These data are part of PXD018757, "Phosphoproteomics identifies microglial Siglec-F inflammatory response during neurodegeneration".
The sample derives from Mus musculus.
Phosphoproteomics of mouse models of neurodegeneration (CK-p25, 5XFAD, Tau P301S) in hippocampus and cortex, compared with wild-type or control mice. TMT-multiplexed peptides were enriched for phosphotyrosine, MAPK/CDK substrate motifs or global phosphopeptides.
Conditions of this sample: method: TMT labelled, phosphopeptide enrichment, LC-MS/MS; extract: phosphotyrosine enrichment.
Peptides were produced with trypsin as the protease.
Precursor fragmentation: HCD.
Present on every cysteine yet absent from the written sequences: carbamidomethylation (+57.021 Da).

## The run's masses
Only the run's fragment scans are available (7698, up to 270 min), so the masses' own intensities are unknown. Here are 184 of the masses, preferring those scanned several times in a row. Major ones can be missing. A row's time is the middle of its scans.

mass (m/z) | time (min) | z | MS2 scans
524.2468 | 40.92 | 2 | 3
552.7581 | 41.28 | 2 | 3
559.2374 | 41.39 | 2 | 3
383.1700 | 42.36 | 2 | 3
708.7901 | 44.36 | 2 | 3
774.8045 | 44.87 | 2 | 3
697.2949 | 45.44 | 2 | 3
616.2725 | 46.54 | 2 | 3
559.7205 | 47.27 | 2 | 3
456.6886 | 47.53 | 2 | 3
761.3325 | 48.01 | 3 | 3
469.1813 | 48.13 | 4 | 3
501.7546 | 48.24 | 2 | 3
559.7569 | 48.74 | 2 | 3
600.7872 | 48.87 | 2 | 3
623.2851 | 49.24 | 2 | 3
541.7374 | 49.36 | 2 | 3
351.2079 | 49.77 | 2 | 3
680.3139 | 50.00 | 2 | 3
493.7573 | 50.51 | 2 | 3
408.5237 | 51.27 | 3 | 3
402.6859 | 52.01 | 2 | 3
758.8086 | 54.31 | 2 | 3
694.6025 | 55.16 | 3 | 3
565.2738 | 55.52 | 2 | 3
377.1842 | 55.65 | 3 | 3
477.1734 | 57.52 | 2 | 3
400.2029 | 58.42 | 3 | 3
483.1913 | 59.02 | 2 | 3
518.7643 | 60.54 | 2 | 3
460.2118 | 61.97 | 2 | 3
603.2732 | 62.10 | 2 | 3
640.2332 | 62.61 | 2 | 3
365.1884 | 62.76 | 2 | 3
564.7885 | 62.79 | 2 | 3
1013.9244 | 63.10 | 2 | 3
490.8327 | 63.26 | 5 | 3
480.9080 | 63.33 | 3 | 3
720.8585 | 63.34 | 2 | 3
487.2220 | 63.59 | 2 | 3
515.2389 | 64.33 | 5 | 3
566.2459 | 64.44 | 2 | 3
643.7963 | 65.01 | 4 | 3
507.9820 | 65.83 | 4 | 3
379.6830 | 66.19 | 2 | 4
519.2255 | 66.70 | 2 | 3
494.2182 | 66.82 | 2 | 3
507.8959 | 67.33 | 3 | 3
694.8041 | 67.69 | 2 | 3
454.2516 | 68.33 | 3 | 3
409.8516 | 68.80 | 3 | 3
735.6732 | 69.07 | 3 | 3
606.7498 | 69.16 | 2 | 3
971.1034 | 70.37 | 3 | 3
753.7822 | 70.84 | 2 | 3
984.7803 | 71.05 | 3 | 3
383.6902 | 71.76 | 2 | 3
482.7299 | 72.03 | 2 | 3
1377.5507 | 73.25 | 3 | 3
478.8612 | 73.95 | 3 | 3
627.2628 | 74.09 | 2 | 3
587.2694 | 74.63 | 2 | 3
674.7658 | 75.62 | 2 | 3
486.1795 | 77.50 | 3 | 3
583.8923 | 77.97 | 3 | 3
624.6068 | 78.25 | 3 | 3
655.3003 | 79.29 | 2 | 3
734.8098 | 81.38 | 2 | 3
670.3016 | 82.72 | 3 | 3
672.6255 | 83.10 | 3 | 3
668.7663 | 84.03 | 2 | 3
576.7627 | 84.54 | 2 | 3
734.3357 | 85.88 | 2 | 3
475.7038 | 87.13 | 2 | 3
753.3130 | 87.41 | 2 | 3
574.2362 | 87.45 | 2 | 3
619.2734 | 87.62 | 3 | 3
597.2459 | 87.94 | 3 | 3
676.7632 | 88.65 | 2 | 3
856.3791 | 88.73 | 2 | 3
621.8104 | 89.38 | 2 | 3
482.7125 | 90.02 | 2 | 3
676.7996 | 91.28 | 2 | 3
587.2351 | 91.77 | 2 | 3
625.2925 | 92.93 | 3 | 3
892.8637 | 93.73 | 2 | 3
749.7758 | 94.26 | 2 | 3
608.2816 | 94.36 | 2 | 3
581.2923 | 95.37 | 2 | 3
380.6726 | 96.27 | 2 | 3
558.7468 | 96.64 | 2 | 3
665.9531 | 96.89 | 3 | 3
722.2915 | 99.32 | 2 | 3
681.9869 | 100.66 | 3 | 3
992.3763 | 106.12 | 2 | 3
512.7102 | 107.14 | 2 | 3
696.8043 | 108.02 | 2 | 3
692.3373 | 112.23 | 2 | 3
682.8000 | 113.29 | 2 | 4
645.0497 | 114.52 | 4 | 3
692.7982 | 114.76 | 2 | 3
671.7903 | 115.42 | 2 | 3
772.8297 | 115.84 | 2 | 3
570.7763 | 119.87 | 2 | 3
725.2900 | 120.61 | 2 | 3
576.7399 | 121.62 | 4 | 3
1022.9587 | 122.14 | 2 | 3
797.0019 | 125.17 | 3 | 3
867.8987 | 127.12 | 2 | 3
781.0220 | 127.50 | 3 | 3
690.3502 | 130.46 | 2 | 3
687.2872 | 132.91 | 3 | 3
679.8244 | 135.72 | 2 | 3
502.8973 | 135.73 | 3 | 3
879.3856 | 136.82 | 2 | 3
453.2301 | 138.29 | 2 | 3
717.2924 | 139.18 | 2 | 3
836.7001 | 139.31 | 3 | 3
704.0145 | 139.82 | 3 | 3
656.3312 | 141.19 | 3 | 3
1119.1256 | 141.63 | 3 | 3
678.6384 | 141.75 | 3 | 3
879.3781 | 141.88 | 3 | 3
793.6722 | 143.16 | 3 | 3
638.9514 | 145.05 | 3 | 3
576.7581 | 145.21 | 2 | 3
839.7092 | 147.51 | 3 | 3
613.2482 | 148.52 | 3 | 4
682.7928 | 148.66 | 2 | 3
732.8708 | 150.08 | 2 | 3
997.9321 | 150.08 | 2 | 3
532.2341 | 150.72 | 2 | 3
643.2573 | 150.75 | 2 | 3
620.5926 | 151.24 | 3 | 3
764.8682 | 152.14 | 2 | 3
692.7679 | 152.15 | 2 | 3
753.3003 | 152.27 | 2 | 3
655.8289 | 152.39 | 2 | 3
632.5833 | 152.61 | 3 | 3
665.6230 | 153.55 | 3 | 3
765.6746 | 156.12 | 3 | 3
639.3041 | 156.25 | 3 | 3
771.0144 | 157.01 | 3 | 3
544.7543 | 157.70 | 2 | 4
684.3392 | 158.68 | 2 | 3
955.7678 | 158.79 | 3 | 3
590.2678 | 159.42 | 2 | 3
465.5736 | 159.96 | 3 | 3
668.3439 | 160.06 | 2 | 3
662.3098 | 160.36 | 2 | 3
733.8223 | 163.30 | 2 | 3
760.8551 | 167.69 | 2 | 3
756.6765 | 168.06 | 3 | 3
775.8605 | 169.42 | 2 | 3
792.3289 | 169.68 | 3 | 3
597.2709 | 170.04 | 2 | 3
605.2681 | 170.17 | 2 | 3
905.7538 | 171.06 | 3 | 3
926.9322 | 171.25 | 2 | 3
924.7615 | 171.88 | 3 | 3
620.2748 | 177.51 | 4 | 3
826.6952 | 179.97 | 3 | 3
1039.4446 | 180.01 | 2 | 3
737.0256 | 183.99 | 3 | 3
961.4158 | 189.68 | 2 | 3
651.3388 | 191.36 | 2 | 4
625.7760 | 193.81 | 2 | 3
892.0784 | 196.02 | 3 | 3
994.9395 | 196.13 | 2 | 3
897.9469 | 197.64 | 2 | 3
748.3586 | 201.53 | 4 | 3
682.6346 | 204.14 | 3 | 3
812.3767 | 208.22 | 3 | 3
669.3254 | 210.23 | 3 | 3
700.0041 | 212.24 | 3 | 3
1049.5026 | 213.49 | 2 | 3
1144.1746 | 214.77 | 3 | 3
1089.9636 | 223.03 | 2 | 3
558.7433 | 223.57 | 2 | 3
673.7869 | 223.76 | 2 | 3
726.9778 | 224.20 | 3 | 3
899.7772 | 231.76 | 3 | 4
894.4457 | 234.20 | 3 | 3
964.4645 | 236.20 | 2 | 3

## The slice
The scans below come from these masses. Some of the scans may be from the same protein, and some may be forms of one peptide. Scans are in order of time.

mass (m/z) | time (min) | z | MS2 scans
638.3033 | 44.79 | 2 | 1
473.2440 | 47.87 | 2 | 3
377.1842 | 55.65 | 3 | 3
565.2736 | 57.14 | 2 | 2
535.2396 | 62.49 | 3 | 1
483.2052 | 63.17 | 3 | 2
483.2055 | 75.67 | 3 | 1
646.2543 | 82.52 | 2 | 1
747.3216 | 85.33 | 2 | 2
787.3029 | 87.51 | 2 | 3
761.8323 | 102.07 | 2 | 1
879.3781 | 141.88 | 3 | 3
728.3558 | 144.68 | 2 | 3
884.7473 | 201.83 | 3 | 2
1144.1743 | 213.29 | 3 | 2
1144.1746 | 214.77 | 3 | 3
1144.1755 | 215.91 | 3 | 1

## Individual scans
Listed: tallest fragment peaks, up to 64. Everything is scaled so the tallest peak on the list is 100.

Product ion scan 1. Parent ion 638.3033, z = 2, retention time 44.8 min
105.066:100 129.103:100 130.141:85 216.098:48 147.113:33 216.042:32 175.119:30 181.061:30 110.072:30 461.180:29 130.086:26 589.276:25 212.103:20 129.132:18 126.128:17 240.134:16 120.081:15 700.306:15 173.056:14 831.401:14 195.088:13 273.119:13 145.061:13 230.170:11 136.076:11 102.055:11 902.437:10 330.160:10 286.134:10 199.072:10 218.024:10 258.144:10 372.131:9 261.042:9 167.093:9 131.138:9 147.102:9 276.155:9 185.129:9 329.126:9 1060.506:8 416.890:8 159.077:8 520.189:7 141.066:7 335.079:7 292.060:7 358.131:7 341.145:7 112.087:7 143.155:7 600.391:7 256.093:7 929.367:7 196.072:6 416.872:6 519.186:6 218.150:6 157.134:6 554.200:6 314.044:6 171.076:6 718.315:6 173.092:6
Assignments: y1 +K at 147.113, y2 +A at 218.150, y3 +Y(+79.97) at 461.180, y4 +K at 589.276, y5 +E at 718.315, y6 +L at 831.401, y7 +A at 902.437, y9 +GT at 1060.506, b2 +SQ at 216.098, b3 +G at 273.119, y1-H2O at 129.103, y1-NH3 at 130.086, y5-H2O at 700.306, b2-NH3 at 199.072, b3-NH3 at 256.093, immonium E at 102.055, immonium Y at 136.076, immonium Y(ph) at 216.042
Ranking: {"SQGTALEKY(+79.97)AK": "99%"}
Protein: Malate dehydrogenase, cytoplasmic (Mdh1, P14152)

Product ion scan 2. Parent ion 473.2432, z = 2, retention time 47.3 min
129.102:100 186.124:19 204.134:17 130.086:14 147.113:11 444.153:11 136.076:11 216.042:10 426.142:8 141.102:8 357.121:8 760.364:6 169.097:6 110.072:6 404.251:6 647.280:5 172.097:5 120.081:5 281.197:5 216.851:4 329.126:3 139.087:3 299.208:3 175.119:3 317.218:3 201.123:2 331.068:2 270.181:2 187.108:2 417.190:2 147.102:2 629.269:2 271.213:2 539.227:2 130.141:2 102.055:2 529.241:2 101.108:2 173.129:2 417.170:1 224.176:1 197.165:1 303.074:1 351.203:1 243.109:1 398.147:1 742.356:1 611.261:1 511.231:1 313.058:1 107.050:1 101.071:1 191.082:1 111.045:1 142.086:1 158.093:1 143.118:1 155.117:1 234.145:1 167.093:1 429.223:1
Assignments: y1 +K at 147.113, y2 +G at 204.134, y3 +L at 317.218, y4 +S at 404.251, y5 +Y(+79.97) at 647.280, y6 +L at 760.364, b2 +GK at 186.124, b3 +L at 299.208, b5 +Y(+79.97)S at 629.269, b6 +L at 742.356, y1-H2O at 129.102, y1-NH3 at 130.086, y2-NH3 at 187.108, b2-NH3 at 169.097, b3-H2O at 281.197, b5-H2O at 611.261, a3 at 271.213, LY(+79.97)S-H2O internal at 426.142, LY(+79.97)S internal at 444.153, immonium K at 101.108, immonium Y at 136.076, immonium Y(ph) at 216.042
Ranking: {"GKLY(+79.97)SLGK": "99%"}
Protein: 2',3'-cyclic-nucleotide 3'-phosphodiesterase (Cnp, P16330)

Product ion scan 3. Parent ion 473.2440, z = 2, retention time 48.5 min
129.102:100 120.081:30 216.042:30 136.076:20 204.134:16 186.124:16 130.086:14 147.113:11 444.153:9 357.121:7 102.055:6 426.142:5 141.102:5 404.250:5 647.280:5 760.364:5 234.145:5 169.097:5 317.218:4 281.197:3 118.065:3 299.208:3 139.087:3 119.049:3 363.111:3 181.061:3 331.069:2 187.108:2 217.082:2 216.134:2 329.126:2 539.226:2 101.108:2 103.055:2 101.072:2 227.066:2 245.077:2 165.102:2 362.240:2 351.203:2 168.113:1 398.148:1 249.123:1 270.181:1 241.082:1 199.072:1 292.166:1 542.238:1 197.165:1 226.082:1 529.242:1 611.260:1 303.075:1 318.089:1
Same precursor as scan 2. The peaks in common include that scan's b2, b3, y1, y2, y3, y4, y5 and y6.
Assignments: y1 +K at 147.113, y2 +G at 204.134, y3 +L at 317.218, y4 +S at 404.250, y5 +Y(+79.97) at 647.280, y6 +L at 760.364, b2 +GK at 186.124, b3 +L at 299.208, b4 +Y(+79.97) at 542.238, y1-H2O at 129.102, y1-NH3 at 130.086, y2-NH3 at 187.108, b2-H2O at 168.113, b2-NH3 at 169.097, b3-H2O at 281.197, b5-H2O at 611.260, LY(+79.97)S-H2O internal at 426.142, LY(+79.97)S internal at 444.153, immonium K at 101.108, immonium Y at 136.076, immonium Y(ph) at 216.042
Ranking: {"GKLY(+79.97)SLGK": "99%"}
Protein: 2',3'-cyclic-nucleotide 3'-phosphodiesterase (Cnp, P16330)

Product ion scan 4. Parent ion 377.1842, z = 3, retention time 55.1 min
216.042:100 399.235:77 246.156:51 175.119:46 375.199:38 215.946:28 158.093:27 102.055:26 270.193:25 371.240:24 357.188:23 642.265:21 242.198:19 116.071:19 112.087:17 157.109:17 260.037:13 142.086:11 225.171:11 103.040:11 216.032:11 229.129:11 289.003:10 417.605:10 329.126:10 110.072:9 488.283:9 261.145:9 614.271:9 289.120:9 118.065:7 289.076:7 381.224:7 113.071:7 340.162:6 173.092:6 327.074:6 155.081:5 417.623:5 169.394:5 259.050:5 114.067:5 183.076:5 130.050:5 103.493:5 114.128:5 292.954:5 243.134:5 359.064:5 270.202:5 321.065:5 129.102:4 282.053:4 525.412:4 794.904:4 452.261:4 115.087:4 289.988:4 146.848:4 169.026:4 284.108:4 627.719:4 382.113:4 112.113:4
Assignments: y1 +R at 175.119, y2 +A at 246.156, y3 +E at 375.199, y4 +I at 488.283, b2 +RI at 270.193, b3 +E at 399.235, b4 +Y(+79.97) at 642.265, y1-H2O at 157.109, y1-NH3 at 158.093, y2-NH3 at 229.129, y3-H2O at 357.188, b3-H2O at 381.224, a2 at 242.198, a3 at 371.240, a4 at 614.271, IE internal at 243.134, immonium E at 102.055, immonium R-NH3 at 112.087, immonium Y(ph) at 216.042
Ranking: {"RIEY(+79.97)IEAR": "99%"}
Protein: Protein BRICK1 (Brk1, Q91VR8)

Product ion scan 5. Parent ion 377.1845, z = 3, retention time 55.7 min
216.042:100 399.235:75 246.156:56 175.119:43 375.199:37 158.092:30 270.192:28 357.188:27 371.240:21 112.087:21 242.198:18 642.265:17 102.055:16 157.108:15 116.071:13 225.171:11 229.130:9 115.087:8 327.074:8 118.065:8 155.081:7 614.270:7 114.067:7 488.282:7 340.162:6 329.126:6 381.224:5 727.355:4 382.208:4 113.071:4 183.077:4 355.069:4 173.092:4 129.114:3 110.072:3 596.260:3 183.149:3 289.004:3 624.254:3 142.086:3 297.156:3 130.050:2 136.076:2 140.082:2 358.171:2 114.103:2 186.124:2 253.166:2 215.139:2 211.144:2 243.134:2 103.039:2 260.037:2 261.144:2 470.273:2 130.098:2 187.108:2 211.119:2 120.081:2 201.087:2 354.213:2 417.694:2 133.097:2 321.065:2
The same precursor as scan 4. Shared peaks include scan 4's b2, b3, b4, y1, y2, y3 and y4.
Assignments: y1 +R at 175.119, y2 +A at 246.156, y3 +E at 375.199, y4 +I at 488.282, b2 +RI at 270.192, b3 +E at 399.235, b4 +Y(+79.97) at 642.265, y1-H2O at 157.108, y1-NH3 at 158.092, y2-NH3 at 229.130, y3-H2O at 357.188, y3-NH3 at 358.171, y4-H2O at 470.273, b2-NH3 at 253.166, b3-H2O at 381.224, b3-NH3 at 382.208, b4-H2O at 624.254, a1 at 129.114, a2 at 242.198, a3 at 371.240, a4 at 614.270, EA-CO internal at 173.092, EA-H2O internal at 183.077, EA internal at 201.087, IE-CO internal at 215.139, IE internal at 243.134, immonium E at 102.055, immonium R-NH3 at 112.087, immonium Y at 136.076, immonium Y(ph) at 216.042
Ranking: {"RIEY(+79.97)IEAR": "99%"}
Protein: Protein BRICK1 (Brk1, Q91VR8)

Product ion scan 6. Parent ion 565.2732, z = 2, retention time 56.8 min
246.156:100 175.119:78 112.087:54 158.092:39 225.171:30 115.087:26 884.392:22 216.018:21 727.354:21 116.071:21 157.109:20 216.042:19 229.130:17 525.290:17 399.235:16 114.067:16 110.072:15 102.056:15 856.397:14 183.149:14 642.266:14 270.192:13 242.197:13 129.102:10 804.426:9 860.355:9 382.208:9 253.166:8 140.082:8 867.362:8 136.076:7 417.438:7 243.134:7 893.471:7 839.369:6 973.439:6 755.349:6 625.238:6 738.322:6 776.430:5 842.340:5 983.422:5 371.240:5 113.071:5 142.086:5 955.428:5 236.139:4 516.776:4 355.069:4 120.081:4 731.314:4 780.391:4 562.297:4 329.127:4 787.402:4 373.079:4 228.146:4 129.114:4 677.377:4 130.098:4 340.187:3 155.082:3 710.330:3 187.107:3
Same neutral mass as scan 5, at another charge. Shared peaks include that scan's b2, b3, b4, y1 and y2.
Assignments: y1 +R at 175.119, y2 +A at 246.156, y5 +Y(+79.97)IE at 731.314, y6 +E at 860.355, y7 +I at 973.439, b2 +RI at 270.192, b3 +E at 399.235, b4 +Y(+79.97) at 642.266, b5 +I at 755.349, b6 +E at 884.392, b7 +A at 955.428, y1-H2O at 157.109, y1-NH3 at 158.092, y2-H2O at 228.146, y2-NH3 at 229.130, y6-H2O at 842.340, b2-NH3 at 253.166, b3-NH3 at 382.208, b4-NH3 at 625.238, b5-NH3 at 738.322, b6-NH3 at 867.362, a1 at 129.114, a2 at 242.197, a3 at 371.240, a5 at 727.354, a6 at 856.397, IE internal at 243.134, EY(+79.97)-H2O internal at 355.069, EY(+79.97) internal at 373.079, immonium E at 102.056, immonium R-NH3 at 112.087, immonium Y at 136.076, immonium Y(ph) at 216.042
Ranking: {"RIEY(+79.97)IEAR": "99%"}
Protein: Protein BRICK1 (Brk1, Q91VR8)

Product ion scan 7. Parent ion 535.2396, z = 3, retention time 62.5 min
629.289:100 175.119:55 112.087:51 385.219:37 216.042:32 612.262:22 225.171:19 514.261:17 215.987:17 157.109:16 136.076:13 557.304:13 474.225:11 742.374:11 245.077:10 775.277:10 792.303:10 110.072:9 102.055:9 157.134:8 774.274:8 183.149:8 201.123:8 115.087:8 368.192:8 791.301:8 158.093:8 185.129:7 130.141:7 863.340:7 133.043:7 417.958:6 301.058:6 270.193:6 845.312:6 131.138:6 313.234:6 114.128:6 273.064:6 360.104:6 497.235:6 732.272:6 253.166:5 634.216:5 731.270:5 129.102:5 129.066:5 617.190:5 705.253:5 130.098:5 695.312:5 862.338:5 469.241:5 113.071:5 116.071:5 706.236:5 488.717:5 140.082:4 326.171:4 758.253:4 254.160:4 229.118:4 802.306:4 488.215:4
Assignments: y1 +R at 175.119, y5 at 791.301, y6 +A at 862.338, y7++ +L at 488.215, b2 +RL at 270.193, b3 +D at 385.219, b4 +E at 514.261, b5 +D at 629.289, b6 +L at 742.374, y1-H2O at 157.109, y1-NH3 at 158.093, y3-NH3 at 474.225, y5-NH3 at 774.274, y6-NH3 at 845.312, b2-NH3 at 253.166, b3-NH3 at 368.192, b4-NH3 at 497.235, b5-NH3 at 612.262, AG internal at 129.066, LA-CO internal at 157.134, LA internal at 185.129, LD-CO internal at 201.123, LD internal at 229.118, DE internal at 245.077, GY(+79.97)-CO internal at 273.064, GY(+79.97) internal at 301.058, DED internal at 360.104, GY(+79.97)CR internal at 617.190, immonium E at 102.055, immonium R-NH3 at 112.087, immonium C(cam) at 133.043, immonium Y at 136.076, immonium Y(ph) at 216.042, y7++ 13C at 488.717
Ranking: {"RLDEDLAGY(+79.97)CRR": "99%"}
Protein: 2',3'-cyclic-nucleotide 3'-phosphodiesterase (Cnp, P16330)

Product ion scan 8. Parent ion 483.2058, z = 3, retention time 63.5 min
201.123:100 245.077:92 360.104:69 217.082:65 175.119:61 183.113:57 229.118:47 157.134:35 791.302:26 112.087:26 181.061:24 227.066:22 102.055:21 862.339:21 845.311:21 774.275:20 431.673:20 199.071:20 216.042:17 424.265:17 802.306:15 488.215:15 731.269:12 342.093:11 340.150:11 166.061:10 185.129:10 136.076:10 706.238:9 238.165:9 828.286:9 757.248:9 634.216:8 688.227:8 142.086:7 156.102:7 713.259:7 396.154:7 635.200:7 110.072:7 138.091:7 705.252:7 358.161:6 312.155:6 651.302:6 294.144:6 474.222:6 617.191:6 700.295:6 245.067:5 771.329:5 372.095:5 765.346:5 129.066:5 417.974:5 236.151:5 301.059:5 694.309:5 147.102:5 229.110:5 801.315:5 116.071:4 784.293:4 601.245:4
Against scan 7, this peptide measures about 156.10 Da lighter. Shared peaks include that scan's y1, y5, y6 and y7++. Shifted by that mass: that scan's b3 to 229.118 (b2 here), b4 to 358.161 (b3 here).
Assignments: y1 +R at 175.119, y5 at 791.302, y5++ at 396.154, y6 +A at 862.339, y6++ at 431.673, y7++ +L at 488.215, b2 +LD at 229.118, b3 +E at 358.161, y3-NH3 at 474.222, y5-NH3 at 774.275, y6-NH3 at 845.311, y9-H2O++ at 601.245, b3-H2O at 340.150, a2 at 201.123, DED-H2O internal at 342.093, DED internal at 360.104, AGY(+79.97) internal at 372.095, GY(+79.97)CR internal at 617.191, immonium E at 102.055, immonium R-NH3 at 112.087, immonium Y at 136.076, immonium Y(ph) at 216.042
Ranking: {"LDEDLAGY(+79.97)CRR": "99%"}
Protein: 2',3'-cyclic-nucleotide 3'-phosphodiesterase (Cnp, P16330)

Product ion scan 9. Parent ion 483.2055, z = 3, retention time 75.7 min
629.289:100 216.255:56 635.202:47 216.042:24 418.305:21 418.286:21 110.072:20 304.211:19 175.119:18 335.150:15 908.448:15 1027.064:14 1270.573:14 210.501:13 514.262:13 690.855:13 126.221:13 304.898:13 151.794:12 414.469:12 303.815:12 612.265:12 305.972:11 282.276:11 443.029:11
Against scan 7, the neutral mass is about 156.10 Da lighter. Shared peaks include scan 7's b4, b5 and y1. Shifted by that mass: scan 7's y5 to 635.202 (y4 here).
Assignments: y1 +R at 175.119, y2 +C at 335.150, y4 +GY(+79.97) at 635.202, b4 at 514.262, b5 +D at 629.289, b5-NH3 at 612.265, immonium Y(ph) at 216.042
Ranking: {"RLDEDLAGY(+79.97)CR": "99%"}
Protein: 2',3'-cyclic-nucleotide 3'-phosphodiesterase (Cnp, P16330)

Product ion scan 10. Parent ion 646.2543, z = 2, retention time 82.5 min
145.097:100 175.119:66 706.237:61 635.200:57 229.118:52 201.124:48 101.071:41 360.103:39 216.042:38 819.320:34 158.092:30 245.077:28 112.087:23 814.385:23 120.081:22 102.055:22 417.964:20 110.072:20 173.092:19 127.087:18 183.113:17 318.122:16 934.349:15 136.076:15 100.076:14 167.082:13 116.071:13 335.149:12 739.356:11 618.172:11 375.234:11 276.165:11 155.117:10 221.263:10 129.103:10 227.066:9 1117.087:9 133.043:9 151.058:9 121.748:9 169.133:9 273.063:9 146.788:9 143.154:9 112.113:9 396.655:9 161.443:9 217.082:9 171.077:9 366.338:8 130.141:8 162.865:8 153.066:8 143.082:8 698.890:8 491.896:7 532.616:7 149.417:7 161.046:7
Compared with scan 9, the neutral mass is about 156.10 Da lighter. Shared peaks include that scan's y1, y2 and y4.
Assignments: y1 +R at 175.119, y2 +C at 335.149, y4 +GY(+79.97) at 635.200, y5 +A at 706.237, y6 +L at 819.320, y7 +D at 934.349, b2 +LD at 229.118, y1-NH3 at 158.092, y2-NH3 at 318.122, y4-NH3 at 618.172, a2 at 201.124, DED internal at 360.103, immonium E at 102.055, immonium R-NH3 at 112.087, immonium C(cam) at 133.043, immonium Y at 136.076, immonium Y(ph) at 216.042
Ranking: {"LDEDLAGY(+79.97)CR": "99%"}
Protein: 2',3'-cyclic-nucleotide 3'-phosphodiesterase (Cnp, P16330)

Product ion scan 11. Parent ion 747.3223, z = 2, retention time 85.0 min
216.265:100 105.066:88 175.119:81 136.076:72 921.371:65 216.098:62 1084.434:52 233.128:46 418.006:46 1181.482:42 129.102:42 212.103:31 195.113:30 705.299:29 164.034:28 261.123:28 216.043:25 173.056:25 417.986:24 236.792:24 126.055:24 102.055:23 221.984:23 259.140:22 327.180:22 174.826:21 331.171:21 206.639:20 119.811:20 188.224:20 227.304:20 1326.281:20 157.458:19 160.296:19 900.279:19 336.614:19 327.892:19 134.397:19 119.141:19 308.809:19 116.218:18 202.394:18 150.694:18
Assignments: y1 +R at 175.119, y5 at 705.299, y7 +TD at 921.371, y8 +Y at 1084.434, y9 +P at 1181.482, b2 +SQ at 216.098, y2-NH3 at 259.140, immonium Y at 136.076, immonium Y(ph) at 216.043
Ranking: {"SQPPYTDY(+79.97)VSTR": "99%"}
Protein: Serine/threonine-protein kinase MAK (Mak, Q04859)

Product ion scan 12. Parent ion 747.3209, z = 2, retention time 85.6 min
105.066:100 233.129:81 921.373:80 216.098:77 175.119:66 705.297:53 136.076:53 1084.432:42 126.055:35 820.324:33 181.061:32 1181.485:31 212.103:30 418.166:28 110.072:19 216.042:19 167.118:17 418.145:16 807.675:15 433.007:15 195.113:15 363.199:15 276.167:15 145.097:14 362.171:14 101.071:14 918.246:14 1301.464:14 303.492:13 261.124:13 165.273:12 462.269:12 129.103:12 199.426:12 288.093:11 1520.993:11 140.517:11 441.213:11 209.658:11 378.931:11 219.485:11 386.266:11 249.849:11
Same precursor as scan 11. Recurring here: scan 11's b2, y1, y5, y7, y8 and y9.
Assignments: y1 +R at 175.119, y2 +T at 276.167, y3 +S at 363.199, y4 +V at 462.269, y5 +Y(+79.97) at 705.297, y6 +D at 820.324, y7 +T at 921.373, y8 +Y at 1084.432, y9 +P at 1181.485, b2 +SQ at 216.098, PP-CO internal at 167.118, PP internal at 195.113, PY-CO internal at 233.129, PY internal at 261.124, PYT internal at 362.171, immonium Q at 101.071, immonium Y at 136.076, immonium Y(ph) at 216.042
Ranking: {"SQPPYTDY(+79.97)VSTR": "99%"}
Protein: Serine/threonine-protein kinase MAK (Mak, Q04859)

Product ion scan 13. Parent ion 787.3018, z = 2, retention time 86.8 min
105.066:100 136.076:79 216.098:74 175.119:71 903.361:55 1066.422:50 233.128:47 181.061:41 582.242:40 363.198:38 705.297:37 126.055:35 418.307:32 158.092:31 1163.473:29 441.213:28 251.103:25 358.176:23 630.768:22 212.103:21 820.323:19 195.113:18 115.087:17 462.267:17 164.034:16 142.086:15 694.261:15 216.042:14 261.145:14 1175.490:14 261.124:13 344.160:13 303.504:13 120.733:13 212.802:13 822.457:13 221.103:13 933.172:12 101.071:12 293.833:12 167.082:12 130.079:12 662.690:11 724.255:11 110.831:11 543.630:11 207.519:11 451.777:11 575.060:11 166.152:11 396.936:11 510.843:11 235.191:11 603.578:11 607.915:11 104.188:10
Compared with scan 11, the neutral mass is about 79.96 Da heavier. Shared peaks include scan 11's b2, y1 and y5.
Assignments: y1 +R at 175.119, y3 +ST at 363.198, y4 +V at 462.267, y5 +Y(+79.97) at 705.297, y6 +D at 820.323, b2 +SQ at 216.098, y1-NH3 at 158.092, y7-H3PO4 at 903.361, y8-H3PO4 at 1066.422, y9-H3PO4 at 1163.473, y9-H3PO4++ at 582.242, y10-H3PO4++ at 630.768, PP internal at 195.113, PY-CO internal at 233.128, PY internal at 261.124, PPY internal at 358.176, immonium Q at 101.071, immonium Y at 136.076, immonium Y(ph) at 216.042
Ranking: {"SQPPYT(+79.97)DY(+79.97)VSTR": "99%"}
Protein: Serine/threonine-protein kinase MAK (Mak, Q04859)

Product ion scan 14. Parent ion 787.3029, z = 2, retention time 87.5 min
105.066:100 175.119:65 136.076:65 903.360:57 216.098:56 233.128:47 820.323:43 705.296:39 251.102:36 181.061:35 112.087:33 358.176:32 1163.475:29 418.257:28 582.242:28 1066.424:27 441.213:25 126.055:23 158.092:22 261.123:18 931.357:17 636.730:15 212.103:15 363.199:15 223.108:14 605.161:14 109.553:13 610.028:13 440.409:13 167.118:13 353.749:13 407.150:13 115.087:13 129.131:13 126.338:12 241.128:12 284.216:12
The same precursor as scan 13. Recurring here: scan 13's b2, y1, y3, y5 and y6.
Assignments: y1 +R at 175.119, y3 +ST at 363.199, y5 +Y(+79.97)V at 705.296, y6 +D at 820.323, b2 +SQ at 216.098, y1-NH3 at 158.092, y7-H3PO4 at 903.360, y8-H3PO4 at 1066.424, y9-H3PO4 at 1163.475, y9-H3PO4++ at 582.242, PY-CO internal at 233.128, PY internal at 261.123, PPY internal at 358.176, immonium R-NH3 at 112.087, immonium Y at 136.076
Ranking: {"SQPPYT(+79.97)DY(+79.97)VSTR": "99%"}
Protein: Serine/threonine-protein kinase MAK (Mak, Q04859)

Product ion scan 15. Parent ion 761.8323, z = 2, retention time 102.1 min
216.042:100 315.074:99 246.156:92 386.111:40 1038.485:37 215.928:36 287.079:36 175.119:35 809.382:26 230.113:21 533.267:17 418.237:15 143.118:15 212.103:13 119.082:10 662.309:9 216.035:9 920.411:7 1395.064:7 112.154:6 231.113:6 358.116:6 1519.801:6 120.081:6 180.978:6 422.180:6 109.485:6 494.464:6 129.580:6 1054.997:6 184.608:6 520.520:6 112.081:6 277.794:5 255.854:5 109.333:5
Assignments: y1 +R at 175.119, y2 +A at 246.156, y5 +ATD at 533.267, y6 +E at 662.309, y7 +F at 809.382, y9 +TQ at 1038.485, b2 +Y(+79.97)A at 315.074, b3 +A at 386.111, y8-NH3 at 920.411, a1 at 216.042, a2 at 287.079, a3 at 358.116, TQ-H2O internal at 212.103, TQ internal at 230.113, immonium F at 120.081
Ranking: {"Y(+79.97)AAVTQFEATDAR": "98%"}
Protein: Puromycin-sensitive aminopeptidase (Npepps, Q11011)

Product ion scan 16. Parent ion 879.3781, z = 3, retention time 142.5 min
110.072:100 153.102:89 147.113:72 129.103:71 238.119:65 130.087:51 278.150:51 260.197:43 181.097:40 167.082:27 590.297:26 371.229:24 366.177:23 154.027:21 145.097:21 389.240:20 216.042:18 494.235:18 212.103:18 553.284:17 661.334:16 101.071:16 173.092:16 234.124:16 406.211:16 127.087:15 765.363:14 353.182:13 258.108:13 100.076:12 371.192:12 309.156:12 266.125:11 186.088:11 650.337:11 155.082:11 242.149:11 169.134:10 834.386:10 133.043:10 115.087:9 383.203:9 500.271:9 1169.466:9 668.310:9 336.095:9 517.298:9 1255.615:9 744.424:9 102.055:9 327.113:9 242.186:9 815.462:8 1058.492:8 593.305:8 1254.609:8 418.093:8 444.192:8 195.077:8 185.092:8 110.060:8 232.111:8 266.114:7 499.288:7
Assignments: y1 +K at 147.113, y2 +L at 260.197, y3 +E at 389.240, y4 +Q at 517.298, y6 +NL at 744.424, y7 +A at 815.462, y8 +Y(+79.97) at 1058.492, y10 +PV at 1254.609, b2 +AT at 173.092, y1-H2O at 129.103, y1-NH3 at 130.087, y2-H2O at 242.186, y3-H2O at 371.229, y4-H2O at 499.288, y4-NH3 at 500.271, b2-H2O at 155.082, b3-H2O at 336.095, b4-H3PO4 at 353.182, a2 at 145.097, PPN internal at 309.156, LQE internal at 371.192, PPNQG internal at 494.235, PNQGR internal at 553.284, PPNQGR internal at 650.337, immonium Q at 101.071, immonium E at 102.055, immonium Y(ph) at 216.042, y10 13C at 1255.615
Ranking: {"ATT(+79.97)PPNQGRPDS(+79.97)PVY(+79.97)ANLQELK": "85%"}
Protein: Rho GTPase-activating protein 12 (Arhgap12, Q8C0D4)

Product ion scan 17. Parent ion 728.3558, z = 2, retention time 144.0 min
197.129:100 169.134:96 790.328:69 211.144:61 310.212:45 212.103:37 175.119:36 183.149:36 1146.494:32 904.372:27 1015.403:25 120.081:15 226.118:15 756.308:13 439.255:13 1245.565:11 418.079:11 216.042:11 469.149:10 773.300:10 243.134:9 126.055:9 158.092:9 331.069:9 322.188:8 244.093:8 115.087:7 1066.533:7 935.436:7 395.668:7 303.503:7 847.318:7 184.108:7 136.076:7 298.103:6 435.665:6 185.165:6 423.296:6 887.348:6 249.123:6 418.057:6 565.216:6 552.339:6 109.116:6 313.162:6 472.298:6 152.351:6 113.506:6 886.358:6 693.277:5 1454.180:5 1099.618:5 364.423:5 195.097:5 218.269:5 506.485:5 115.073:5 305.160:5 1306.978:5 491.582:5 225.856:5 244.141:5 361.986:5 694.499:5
Assignments: y1 +R at 175.119, y2 +F at 322.188, y3 +Y(+79.97) at 565.216, y4 +Q at 693.277, y5 +P at 790.328, y5++ at 395.668, y6 +N at 904.372, y8 +IE at 1146.494, y9 +V at 1245.565, b2 +IP at 211.144, b3 +V at 310.212, b4 +I at 423.296, b5 +E at 552.339, y1-NH3 at 158.092, y2-NH3 at 305.160, y5-NH3 at 773.300, y6-NH3 at 887.348, y7-H2O at 1015.403, a2 at 183.149, PV-CO internal at 169.134, NP-CO internal at 184.108, PV internal at 197.129, NP internal at 212.103, PQ internal at 226.118, IE internal at 243.134, EN internal at 244.093, PVIE internal at 439.255, PQY(+79.97) internal at 469.149, immonium F at 120.081, immonium Y at 136.076, immonium Y(ph) at 216.042
Ranking: {"IPVIENPQY(+79.97)FR": "99%"}
Protein: NT-3 growth factor receptor (Ntrk3, Q6VNS1)

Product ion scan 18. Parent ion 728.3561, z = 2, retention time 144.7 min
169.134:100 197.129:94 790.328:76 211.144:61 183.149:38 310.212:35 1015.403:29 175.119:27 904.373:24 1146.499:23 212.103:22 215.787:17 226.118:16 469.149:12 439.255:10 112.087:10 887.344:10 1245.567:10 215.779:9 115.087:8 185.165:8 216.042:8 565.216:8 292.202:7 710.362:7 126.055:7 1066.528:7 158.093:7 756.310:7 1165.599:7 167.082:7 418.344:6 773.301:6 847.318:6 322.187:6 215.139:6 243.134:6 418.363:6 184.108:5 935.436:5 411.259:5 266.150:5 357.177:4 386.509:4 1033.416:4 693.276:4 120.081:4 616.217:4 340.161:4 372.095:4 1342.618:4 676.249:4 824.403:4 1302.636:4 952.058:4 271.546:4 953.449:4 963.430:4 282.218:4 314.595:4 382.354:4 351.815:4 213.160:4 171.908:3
The same precursor as scan 17. Recurring here: scan 17's y1, y2, y3, y4, y5, y6, y8 and y9.
Assignments: y1 +R at 175.119, y2 +F at 322.187, y3 +Y(+79.97) at 565.216, y4 +Q at 693.276, y5 +P at 790.328, y6 +N at 904.373, y7 +E at 1033.416, y8 +I at 1146.499, y9 +V at 1245.567, y10 +P at 1342.618, b2 +IP at 211.144, b3 +V at 310.212, y1-NH3 at 158.093, y4-NH3 at 676.249, y5-NH3 at 773.301, y6-NH3 at 887.344, y7-H2O at 1015.403, b3-H2O at 292.202, a2 at 183.149, a3 at 282.218, PV-CO internal at 169.134, NP-CO internal at 184.108, VI-CO internal at 185.165, PV internal at 197.129, NP internal at 212.103, VI internal at 213.160, IE-CO internal at 215.139, PQ internal at 226.118, IE internal at 243.134, NPQ internal at 340.161, IEN internal at 357.177, QY(+79.97) internal at 372.095, PVIE internal at 439.255, PQY(+79.97) internal at 469.149, PQY(+79.97)F internal at 616.217, immonium R-NH3 at 112.087, immonium F at 120.081, immonium Y(ph) at 216.042
Ranking: {"IPVIENPQY(+79.97)FR": "99%"}
Protein: NT-3 growth factor receptor (Ntrk3, Q6VNS1)

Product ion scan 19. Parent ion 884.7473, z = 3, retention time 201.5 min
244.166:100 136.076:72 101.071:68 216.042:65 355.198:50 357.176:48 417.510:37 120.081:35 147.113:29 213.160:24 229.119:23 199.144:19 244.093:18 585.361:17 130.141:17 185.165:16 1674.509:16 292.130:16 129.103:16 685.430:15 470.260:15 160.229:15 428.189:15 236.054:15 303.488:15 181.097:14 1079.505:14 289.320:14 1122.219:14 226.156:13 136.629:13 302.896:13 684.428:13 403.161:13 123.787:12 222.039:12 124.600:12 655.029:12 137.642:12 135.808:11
Assignments: y1 +K at 147.113, y2 +P at 244.166, y5 +LVE at 585.361, y6 +V at 684.428, b2 +LD at 229.119, b3 +Q at 357.176, b4 +L at 470.260, y1-H2O at 129.103, y2-H2O at 226.156, y3-H2O at 355.198, VL-CO internal at 185.165, VV internal at 199.144, VL internal at 213.160, DQ internal at 244.093, QY internal at 292.130, immonium Q at 101.071, immonium F at 120.081, immonium Y at 136.076, immonium Y(ph) at 216.042
Ranking: {"LDQLFEM(+15.99)ADQYQY(+79.97)QVVLVEPK": "50%", "LDQLFEM(+15.99)ADQY(+79.97)QYQVVLVEPK": "40%"}
Same sequence; the site is what is uncertain.
Protein: 2',3'-cyclic-nucleotide 3'-phosphodiesterase (Cnp, P16330)

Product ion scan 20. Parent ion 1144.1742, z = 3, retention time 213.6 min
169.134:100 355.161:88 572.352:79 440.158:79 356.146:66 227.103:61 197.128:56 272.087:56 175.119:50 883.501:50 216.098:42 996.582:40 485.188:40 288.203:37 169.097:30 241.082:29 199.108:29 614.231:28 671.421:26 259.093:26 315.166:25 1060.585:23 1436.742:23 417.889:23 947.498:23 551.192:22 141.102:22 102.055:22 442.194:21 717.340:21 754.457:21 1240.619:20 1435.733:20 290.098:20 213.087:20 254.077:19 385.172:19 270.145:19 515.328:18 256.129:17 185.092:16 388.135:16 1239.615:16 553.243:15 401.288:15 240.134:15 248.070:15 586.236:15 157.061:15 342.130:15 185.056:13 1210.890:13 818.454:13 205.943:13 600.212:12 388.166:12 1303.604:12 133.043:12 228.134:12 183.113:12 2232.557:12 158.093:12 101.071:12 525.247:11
Assignments: y1 +R at 175.119, y2 +L at 288.203, y3 +I at 401.288, y4 +N at 515.328, y5 +G at 572.352, y6 +V at 671.421, y7 +M(+15.99) at 818.454, y8 +E at 947.498, y9 +I at 1060.585, y10 +Y(+79.97) at 1303.604, b3 +DSS at 290.098, b7 at 717.340, y1-NH3 at 158.093, y7-CH4SO at 754.457, y8-CH4SO at 883.501, y9-CH4SO at 996.582, y10-CH4SO at 1239.615, y12-CH4SO at 1435.733, b2-H2O at 185.056, b3-H2O at 272.087, b4-H2O at 385.172, PAA internal at 240.134, SPA internal at 256.129, SQV internal at 315.166, DPE internal at 342.130, PAAD internal at 355.161, PEE internal at 356.146, EEE internal at 388.135, QVC internal at 388.166, PVY(+79.97) internal at 440.158, PEEE internal at 485.188, PVY(+79.97)I internal at 553.243, PEEEE internal at 614.231, immonium Q at 101.071, immonium E at 102.055, immonium C(cam) at 133.043, y10-CH4SO 13C at 1240.619, y12-CH4SO 13C at 1436.742
Ranking: {"DSSLSQVCSPAADPEEEEPVY(+79.97)IEM(+15.99)VGNILR": "85%"}
Protein: Neuronal tyrosine-phosphorylated phosphoinositide-3-kinase adapter 2 (Nyap2, Q8BM65)

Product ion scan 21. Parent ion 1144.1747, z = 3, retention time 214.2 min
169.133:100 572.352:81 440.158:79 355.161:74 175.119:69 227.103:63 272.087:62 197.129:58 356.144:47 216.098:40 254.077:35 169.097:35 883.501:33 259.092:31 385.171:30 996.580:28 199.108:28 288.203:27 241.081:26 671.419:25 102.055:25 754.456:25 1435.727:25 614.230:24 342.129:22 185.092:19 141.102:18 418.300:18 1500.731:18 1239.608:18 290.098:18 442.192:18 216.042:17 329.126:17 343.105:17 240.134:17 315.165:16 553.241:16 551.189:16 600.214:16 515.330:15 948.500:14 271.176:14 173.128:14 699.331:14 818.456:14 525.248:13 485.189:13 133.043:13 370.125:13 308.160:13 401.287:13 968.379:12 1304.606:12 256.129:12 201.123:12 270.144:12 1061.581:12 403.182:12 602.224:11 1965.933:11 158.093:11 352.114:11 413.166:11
Assignments: y1 +R at 175.119, y2 +L at 288.203, y3 +I at 401.287, y4 +N at 515.330, y5 +G at 572.352, y6 +V at 671.419, y7 +M(+15.99) at 818.456, b3 +DSS at 290.098, b4 +L at 403.182, y1-NH3 at 158.093, y2-NH3 at 271.176, y7-CH4SO at 754.456, y8-CH4SO at 883.501, y9-CH4SO at 996.580, y10-CH4SO at 1239.608, y12-CH4SO at 1435.727, b3-H2O at 272.087, b4-H2O at 385.171, b7-H2O at 699.331, PAA internal at 240.134, SPA internal at 256.129, SQV internal at 315.165, DPE internal at 342.129, PAAD internal at 355.161, PEE internal at 356.144, ADPE internal at 413.166, PVY(+79.97) internal at 440.158, PEEE internal at 485.189, PVY(+79.97)I internal at 553.241, PEEEE internal at 614.230, immonium E at 102.055, immonium C(cam) at 133.043, immonium Y(ph) at 216.042
Ranking: {"DSSLSQVCSPAADPEEEEPVY(+79.97)IEM(+15.99)VGNILR": "35%", "DSSLSQVCS(+79.97)PAADPEEEEPVYIEM(+15.99)VGNILR": "30%", "DSSLS(+79.97)QVCSPAADPEEEEPVYIEM(+15.99)VGNILR": "25%"}
Same sequence; the site is what is uncertain.
Protein: Neuronal tyrosine-phosphorylated phosphoinositide-3-kinase adapter 2 (Nyap2, Q8BM65)

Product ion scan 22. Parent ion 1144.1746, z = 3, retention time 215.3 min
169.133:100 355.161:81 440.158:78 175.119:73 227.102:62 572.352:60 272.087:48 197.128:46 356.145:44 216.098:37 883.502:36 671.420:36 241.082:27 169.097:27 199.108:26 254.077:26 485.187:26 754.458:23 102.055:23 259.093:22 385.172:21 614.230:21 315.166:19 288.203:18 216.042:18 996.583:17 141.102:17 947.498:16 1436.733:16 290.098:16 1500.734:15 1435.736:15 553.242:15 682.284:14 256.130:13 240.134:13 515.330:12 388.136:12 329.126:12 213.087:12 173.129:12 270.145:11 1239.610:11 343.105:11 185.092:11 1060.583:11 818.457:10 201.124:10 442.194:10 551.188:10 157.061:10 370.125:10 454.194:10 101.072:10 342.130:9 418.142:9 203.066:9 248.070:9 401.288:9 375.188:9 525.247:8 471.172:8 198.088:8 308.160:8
Assignments: y1 +R at 175.119, y2 +L at 288.203, y3 +I at 401.288, y4 +N at 515.330, y5 +G at 572.352, y6 +V at 671.420, y7 +M(+15.99) at 818.457, y8 +E at 947.498, y9 +I at 1060.583, b2 +DS at 203.066, b3 +S at 290.098, y7-CH4SO at 754.458, y8-CH4SO at 883.502, y9-CH4SO at 996.583, b3-H2O at 272.087, b4-H2O at 385.172, PAA internal at 240.134, SQV internal at 315.166, DPE internal at 342.130, PAAD internal at 355.161, PEE internal at 356.145, EEE-H2O internal at 370.125, SSLS internal at 375.188, EEE internal at 388.136, DPEE internal at 471.172, PEEE internal at 485.187, PEEEE internal at 614.230, immonium Q at 101.072, immonium E at 102.055
Ranking: {"DSSLSQVCS(+79.97)PAADPEEEEPVYIEM(+15.99)VGNILR": "35%", "DSSLSQVCSPAADPEEEEPVY(+79.97)IEM(+15.99)VGNILR": "35%", "DSSLS(+79.97)QVCSPAADPEEEEPVYIEM(+15.99)VGNILR": "20%"}
Same sequence; the site is what is uncertain.
Protein: Neuronal tyrosine-phosphorylated phosphoinositide-3-kinase adapter 2 (Nyap2, Q8BM65)

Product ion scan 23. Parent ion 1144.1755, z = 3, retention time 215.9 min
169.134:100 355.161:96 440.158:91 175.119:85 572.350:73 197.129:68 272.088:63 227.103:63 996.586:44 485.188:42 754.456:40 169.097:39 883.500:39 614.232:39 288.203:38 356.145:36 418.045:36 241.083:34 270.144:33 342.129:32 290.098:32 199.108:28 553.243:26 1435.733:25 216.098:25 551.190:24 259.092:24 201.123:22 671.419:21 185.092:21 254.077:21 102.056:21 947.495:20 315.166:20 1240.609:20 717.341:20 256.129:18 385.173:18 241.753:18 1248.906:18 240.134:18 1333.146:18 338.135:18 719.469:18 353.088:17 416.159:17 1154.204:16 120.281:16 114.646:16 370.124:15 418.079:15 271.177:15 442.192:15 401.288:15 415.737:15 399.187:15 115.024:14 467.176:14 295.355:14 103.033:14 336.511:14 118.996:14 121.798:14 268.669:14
The same precursor as scan 20, but 2 min later. Recurring here: that scan's b3, b7, y1, y2, y3, y5, y6 and y8.
Assignments: y1 +R at 175.119, y2 +L at 288.203, y3 +I at 401.288, y5 +GN at 572.350, y6 +V at 671.419, y8 +EM(+15.99) at 947.495, b3 +DSS at 290.098, b7 at 717.341, y2-NH3 at 271.177, y7-CH4SO at 754.456, y8-CH4SO at 883.500, y9-CH4SO at 996.586, y12-CH4SO at 1435.733, b3-H2O at 272.088, b4-H2O at 385.173, PAA internal at 240.134, SPA internal at 256.129, SQV internal at 315.166, PEE-H2O internal at 338.135, DPE internal at 342.129, PAAD internal at 355.161, PEE internal at 356.145, CSPA internal at 416.159, PVY(+79.97) internal at 440.158, PEEE internal at 485.188, PVY(+79.97)I internal at 553.243, PEEEE internal at 614.232, immonium E at 102.056
Ranking: {"DSSLSQVCSPAADPEEEEPVY(+79.97)IEM(+15.99)VGNILR": "60%", "DSSLSQVCS(+79.97)PAADPEEEEPVYIEM(+15.99)VGNILR": "30%"}
Same sequence; the site is what is uncertain.
Protein: Neuronal tyrosine-phosphorylated phosphoinositide-3-kinase adapter 2 (Nyap2, Q8BM65)

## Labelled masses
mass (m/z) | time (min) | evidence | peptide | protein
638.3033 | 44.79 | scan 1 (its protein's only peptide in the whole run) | SQGTALEKY(+79.97)AK | Mdh1 (rests on one peptide)
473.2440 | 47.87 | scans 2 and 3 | GKLY(+79.97)SLGK | Cnp
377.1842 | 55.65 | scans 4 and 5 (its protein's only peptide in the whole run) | RIEY(+79.97)IEAR | Brk1 (rests on one peptide)
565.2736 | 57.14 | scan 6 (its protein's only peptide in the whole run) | RIEY(+79.97)IEAR | Brk1 (rests on one peptide)
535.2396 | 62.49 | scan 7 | RLDEDLAGY(+79.97)CRR | Cnp
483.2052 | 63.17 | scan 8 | LDEDLAGY(+79.97)CRR | Cnp
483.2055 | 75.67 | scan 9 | RLDEDLAGY(+79.97)CR | Cnp
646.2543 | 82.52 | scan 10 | LDEDLAGY(+79.97)CR | Cnp
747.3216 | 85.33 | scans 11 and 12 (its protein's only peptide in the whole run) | SQPPYTDY(+79.97)VSTR | Mak (rests on one peptide)
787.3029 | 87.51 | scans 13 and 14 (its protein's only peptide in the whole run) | SQPPYT(+79.97)DY(+79.97)VSTR | Mak (rests on one peptide)
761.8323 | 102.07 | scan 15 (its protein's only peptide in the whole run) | Y(+79.97)AAVTQFEATDAR | Npepps (rests on one peptide)
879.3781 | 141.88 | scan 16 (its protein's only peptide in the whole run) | ATT(+79.97)PPNQGRPDS(+79.97)PVY(+79.97)ANLQELK | Arhgap12 (rests on one peptide)
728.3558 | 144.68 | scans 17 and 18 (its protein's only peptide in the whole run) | IPVIENPQY(+79.97)FR | Ntrk3 (rests on one peptide)
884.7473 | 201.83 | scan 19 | LDQLFEM(+15.99)ADQYQY(+79.97)QVVLVEPK (site uncertain) | Cnp
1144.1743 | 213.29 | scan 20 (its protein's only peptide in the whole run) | DSSLSQVCSPAADPEEEEPVY(+79.97)IEM(+15.99)VGNILR | Nyap2 (rests on one peptide)
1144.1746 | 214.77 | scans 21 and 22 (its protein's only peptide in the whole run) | DSSLSQVCSPAADPEEEEPVY(+79.97)IEM(+15.99)VGNILR (site uncertain) | Nyap2 (rests on one peptide)
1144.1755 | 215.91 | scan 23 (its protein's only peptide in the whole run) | DSSLSQVCSPAADPEEEEPVY(+79.97)IEM(+15.99)VGNILR (site uncertain) | Nyap2 (rests on one peptide)

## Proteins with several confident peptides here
- Scans 2, 3, 7, 8, 9, 10 and 19: 6 peptides of 2',3'-cyclic-nucleotide 3'-phosphodiesterase (Cnp, P16330). These scans cover residues 102-113, 130-150 and 369-376 of its 420 residues.